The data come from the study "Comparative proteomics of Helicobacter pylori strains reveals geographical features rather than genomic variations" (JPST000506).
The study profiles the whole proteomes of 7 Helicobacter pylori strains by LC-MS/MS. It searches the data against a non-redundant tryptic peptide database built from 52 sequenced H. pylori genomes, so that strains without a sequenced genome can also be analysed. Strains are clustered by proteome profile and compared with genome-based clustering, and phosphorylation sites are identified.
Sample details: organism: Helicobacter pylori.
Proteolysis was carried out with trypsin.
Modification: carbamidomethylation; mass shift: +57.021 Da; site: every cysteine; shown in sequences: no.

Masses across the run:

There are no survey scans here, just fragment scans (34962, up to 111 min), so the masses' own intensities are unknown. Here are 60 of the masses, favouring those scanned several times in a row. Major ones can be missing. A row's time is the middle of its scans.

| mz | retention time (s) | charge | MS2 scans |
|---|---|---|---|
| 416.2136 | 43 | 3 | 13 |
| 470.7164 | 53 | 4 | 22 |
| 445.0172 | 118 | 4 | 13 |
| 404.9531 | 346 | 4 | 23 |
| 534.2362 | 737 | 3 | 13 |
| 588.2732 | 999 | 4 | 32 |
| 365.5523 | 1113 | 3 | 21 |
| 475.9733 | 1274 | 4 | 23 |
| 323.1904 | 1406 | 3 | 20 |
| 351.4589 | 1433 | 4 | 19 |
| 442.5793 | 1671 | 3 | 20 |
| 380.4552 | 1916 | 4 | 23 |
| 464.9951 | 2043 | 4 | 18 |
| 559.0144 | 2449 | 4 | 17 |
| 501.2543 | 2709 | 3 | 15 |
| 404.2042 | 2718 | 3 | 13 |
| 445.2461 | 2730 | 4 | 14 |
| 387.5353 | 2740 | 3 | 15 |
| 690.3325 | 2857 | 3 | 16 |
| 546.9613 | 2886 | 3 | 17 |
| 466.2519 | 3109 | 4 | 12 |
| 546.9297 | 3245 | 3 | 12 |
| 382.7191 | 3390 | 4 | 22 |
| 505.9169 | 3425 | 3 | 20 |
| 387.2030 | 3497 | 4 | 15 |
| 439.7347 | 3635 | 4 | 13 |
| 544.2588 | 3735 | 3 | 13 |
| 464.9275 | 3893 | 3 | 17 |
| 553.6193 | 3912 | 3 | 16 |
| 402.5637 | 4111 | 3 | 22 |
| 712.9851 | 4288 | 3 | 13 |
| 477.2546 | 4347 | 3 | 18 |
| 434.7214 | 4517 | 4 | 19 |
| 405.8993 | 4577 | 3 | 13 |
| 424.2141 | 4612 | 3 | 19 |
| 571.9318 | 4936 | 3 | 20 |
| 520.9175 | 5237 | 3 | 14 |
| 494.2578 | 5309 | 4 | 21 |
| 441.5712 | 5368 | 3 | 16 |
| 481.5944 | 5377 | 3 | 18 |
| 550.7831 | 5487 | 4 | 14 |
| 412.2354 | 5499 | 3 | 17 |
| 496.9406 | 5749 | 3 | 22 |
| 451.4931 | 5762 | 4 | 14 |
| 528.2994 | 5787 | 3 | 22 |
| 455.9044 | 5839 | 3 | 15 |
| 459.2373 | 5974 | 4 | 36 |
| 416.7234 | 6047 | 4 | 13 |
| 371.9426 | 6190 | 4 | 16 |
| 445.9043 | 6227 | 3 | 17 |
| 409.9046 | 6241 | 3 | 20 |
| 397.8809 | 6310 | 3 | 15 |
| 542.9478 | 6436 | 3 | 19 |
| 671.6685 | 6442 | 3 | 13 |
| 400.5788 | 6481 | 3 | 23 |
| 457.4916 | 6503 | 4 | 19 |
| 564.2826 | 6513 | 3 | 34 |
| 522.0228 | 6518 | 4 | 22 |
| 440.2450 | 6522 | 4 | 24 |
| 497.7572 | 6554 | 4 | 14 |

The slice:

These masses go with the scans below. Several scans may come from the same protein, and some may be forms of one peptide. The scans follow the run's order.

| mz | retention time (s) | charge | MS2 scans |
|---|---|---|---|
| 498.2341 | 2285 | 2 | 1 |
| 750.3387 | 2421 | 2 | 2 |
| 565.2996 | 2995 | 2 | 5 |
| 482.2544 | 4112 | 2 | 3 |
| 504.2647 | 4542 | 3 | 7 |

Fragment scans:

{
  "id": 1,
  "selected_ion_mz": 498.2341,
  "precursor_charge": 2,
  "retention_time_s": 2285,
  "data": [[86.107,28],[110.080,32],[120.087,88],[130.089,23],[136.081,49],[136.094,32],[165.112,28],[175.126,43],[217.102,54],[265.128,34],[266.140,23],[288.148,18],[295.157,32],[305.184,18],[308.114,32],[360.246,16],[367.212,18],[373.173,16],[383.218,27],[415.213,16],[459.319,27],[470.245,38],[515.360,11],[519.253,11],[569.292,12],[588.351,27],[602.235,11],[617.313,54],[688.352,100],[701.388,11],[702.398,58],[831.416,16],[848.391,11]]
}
Marked peaks:
mz,ion
383.218,y3 +AHR
470.245,y4 +S
617.313,y5 +F
688.352,y6 +A
848.391,y7 +C
295.157,y2-NH3
Peptide: FCAFSAHR (confident)
Protein: Aminodeoxyfutalosine synthase (mqnE, A0AAE7TSM8)

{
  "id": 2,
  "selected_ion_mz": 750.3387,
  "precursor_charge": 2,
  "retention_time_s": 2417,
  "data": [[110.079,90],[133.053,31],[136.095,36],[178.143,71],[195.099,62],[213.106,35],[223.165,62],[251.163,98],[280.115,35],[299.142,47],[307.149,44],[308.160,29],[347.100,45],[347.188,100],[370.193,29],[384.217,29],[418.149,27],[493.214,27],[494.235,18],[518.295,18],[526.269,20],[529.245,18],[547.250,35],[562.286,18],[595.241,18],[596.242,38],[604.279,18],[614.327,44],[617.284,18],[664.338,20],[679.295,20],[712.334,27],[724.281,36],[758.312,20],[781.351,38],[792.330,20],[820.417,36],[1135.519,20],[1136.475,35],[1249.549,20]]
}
Marked peaks:
mz,ion
307.149,y2 +CK
493.214,y4 +DA
724.281,y6 +CA
1249.549,y11
347.188,b3-H2O
Peptide: HLNPSNICADACK (probable)
Protein: Aminodeoxyfutalosine synthase (mqnE, A0AAE7TSM8)

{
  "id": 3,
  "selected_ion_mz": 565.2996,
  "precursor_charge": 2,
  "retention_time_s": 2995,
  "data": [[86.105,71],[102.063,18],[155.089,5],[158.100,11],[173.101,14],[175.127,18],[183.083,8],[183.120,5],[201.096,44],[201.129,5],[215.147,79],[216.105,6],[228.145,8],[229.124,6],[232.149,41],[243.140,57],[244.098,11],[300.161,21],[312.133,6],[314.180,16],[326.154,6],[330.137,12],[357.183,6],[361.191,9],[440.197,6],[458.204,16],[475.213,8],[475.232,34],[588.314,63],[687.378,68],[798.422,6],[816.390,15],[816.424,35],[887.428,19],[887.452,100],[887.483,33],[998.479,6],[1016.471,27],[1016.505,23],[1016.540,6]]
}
Marked peaks:
mz,ion
475.232,y4
588.314,y5 +I
687.378,y6 +V
816.424,y7 +E
887.452,y8 +A
1016.505,y9 +E
458.204,y4-NH3
798.422,y7-H2O
998.479,y9-H2O
Peptide: IEAEVINEGR (confident)
Protein: Large ribosomal subunit protein bL21 (rplU, P56046)

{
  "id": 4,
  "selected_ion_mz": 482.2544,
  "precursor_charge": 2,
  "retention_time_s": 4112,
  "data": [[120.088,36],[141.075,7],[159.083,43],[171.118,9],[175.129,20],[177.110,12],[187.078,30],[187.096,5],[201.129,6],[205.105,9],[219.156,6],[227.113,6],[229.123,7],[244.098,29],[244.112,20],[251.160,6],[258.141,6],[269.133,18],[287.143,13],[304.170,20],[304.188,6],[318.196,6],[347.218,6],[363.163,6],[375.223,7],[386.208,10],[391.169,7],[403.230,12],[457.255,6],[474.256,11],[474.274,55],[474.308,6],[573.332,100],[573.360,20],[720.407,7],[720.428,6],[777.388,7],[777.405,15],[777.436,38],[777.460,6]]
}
Marked peaks:
mz,ion
403.230,y3 +VER
474.274,y4 +A
573.332,y5 +V
720.407,y6 +F
777.436,y7 +G
386.208,y3-NH3
229.123,y4-NH3 2+
Peptide: DAGFVAVER (confident)
Protein: Aminodeoxyfutalosine synthase (mqnE, A0AAE7TSM8)

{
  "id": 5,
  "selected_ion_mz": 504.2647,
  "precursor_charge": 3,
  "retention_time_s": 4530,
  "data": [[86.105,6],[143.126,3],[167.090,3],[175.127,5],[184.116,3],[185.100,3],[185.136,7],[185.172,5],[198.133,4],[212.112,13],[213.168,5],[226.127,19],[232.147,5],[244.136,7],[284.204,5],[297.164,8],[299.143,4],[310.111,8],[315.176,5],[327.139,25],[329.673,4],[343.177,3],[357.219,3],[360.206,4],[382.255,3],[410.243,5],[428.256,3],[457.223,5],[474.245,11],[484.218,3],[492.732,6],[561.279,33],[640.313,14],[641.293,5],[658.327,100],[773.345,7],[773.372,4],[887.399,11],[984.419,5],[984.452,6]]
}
Marked peaks:
mz,ion
360.206,y3 +QGR
474.245,y4 +N
561.279,y5 +S
658.327,y6 +P
329.673,y6 2+
773.345,y7 +D
887.399,y8 +N
984.452,y9 +P
492.732,y9 2+
357.219,b4
428.256,b5 +A
343.177,y3-NH3
457.223,y4-NH3
640.313,y6-H2O
641.293,y6-NH3
484.218,y9-NH3 2+
410.243,b5-H2O
Peptide: GSVIAVPNDPSNQGR (confident)
Protein: Lipoprotein (A0A6F8EFL8)

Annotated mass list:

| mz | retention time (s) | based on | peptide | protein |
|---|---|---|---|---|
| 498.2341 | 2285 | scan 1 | FCAFSAHR | mqnE |
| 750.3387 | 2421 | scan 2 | HLNPSNICADACK | mqnE |
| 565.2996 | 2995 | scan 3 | IEAEVINEGR | rplU |
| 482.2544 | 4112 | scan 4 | DAGFVAVER | mqnE |
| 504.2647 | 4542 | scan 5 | GSVIAVPNDPSNQGR | Lipoprotein (A0A6F8EFL8) |

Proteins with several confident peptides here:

- Scans 1, 2 and 4: 3 peptides of Aminodeoxyfutalosine synthase (mqnE, A0AAE7TSM8). These scans cover residues 52-72 and 342-350 of its 360 residues.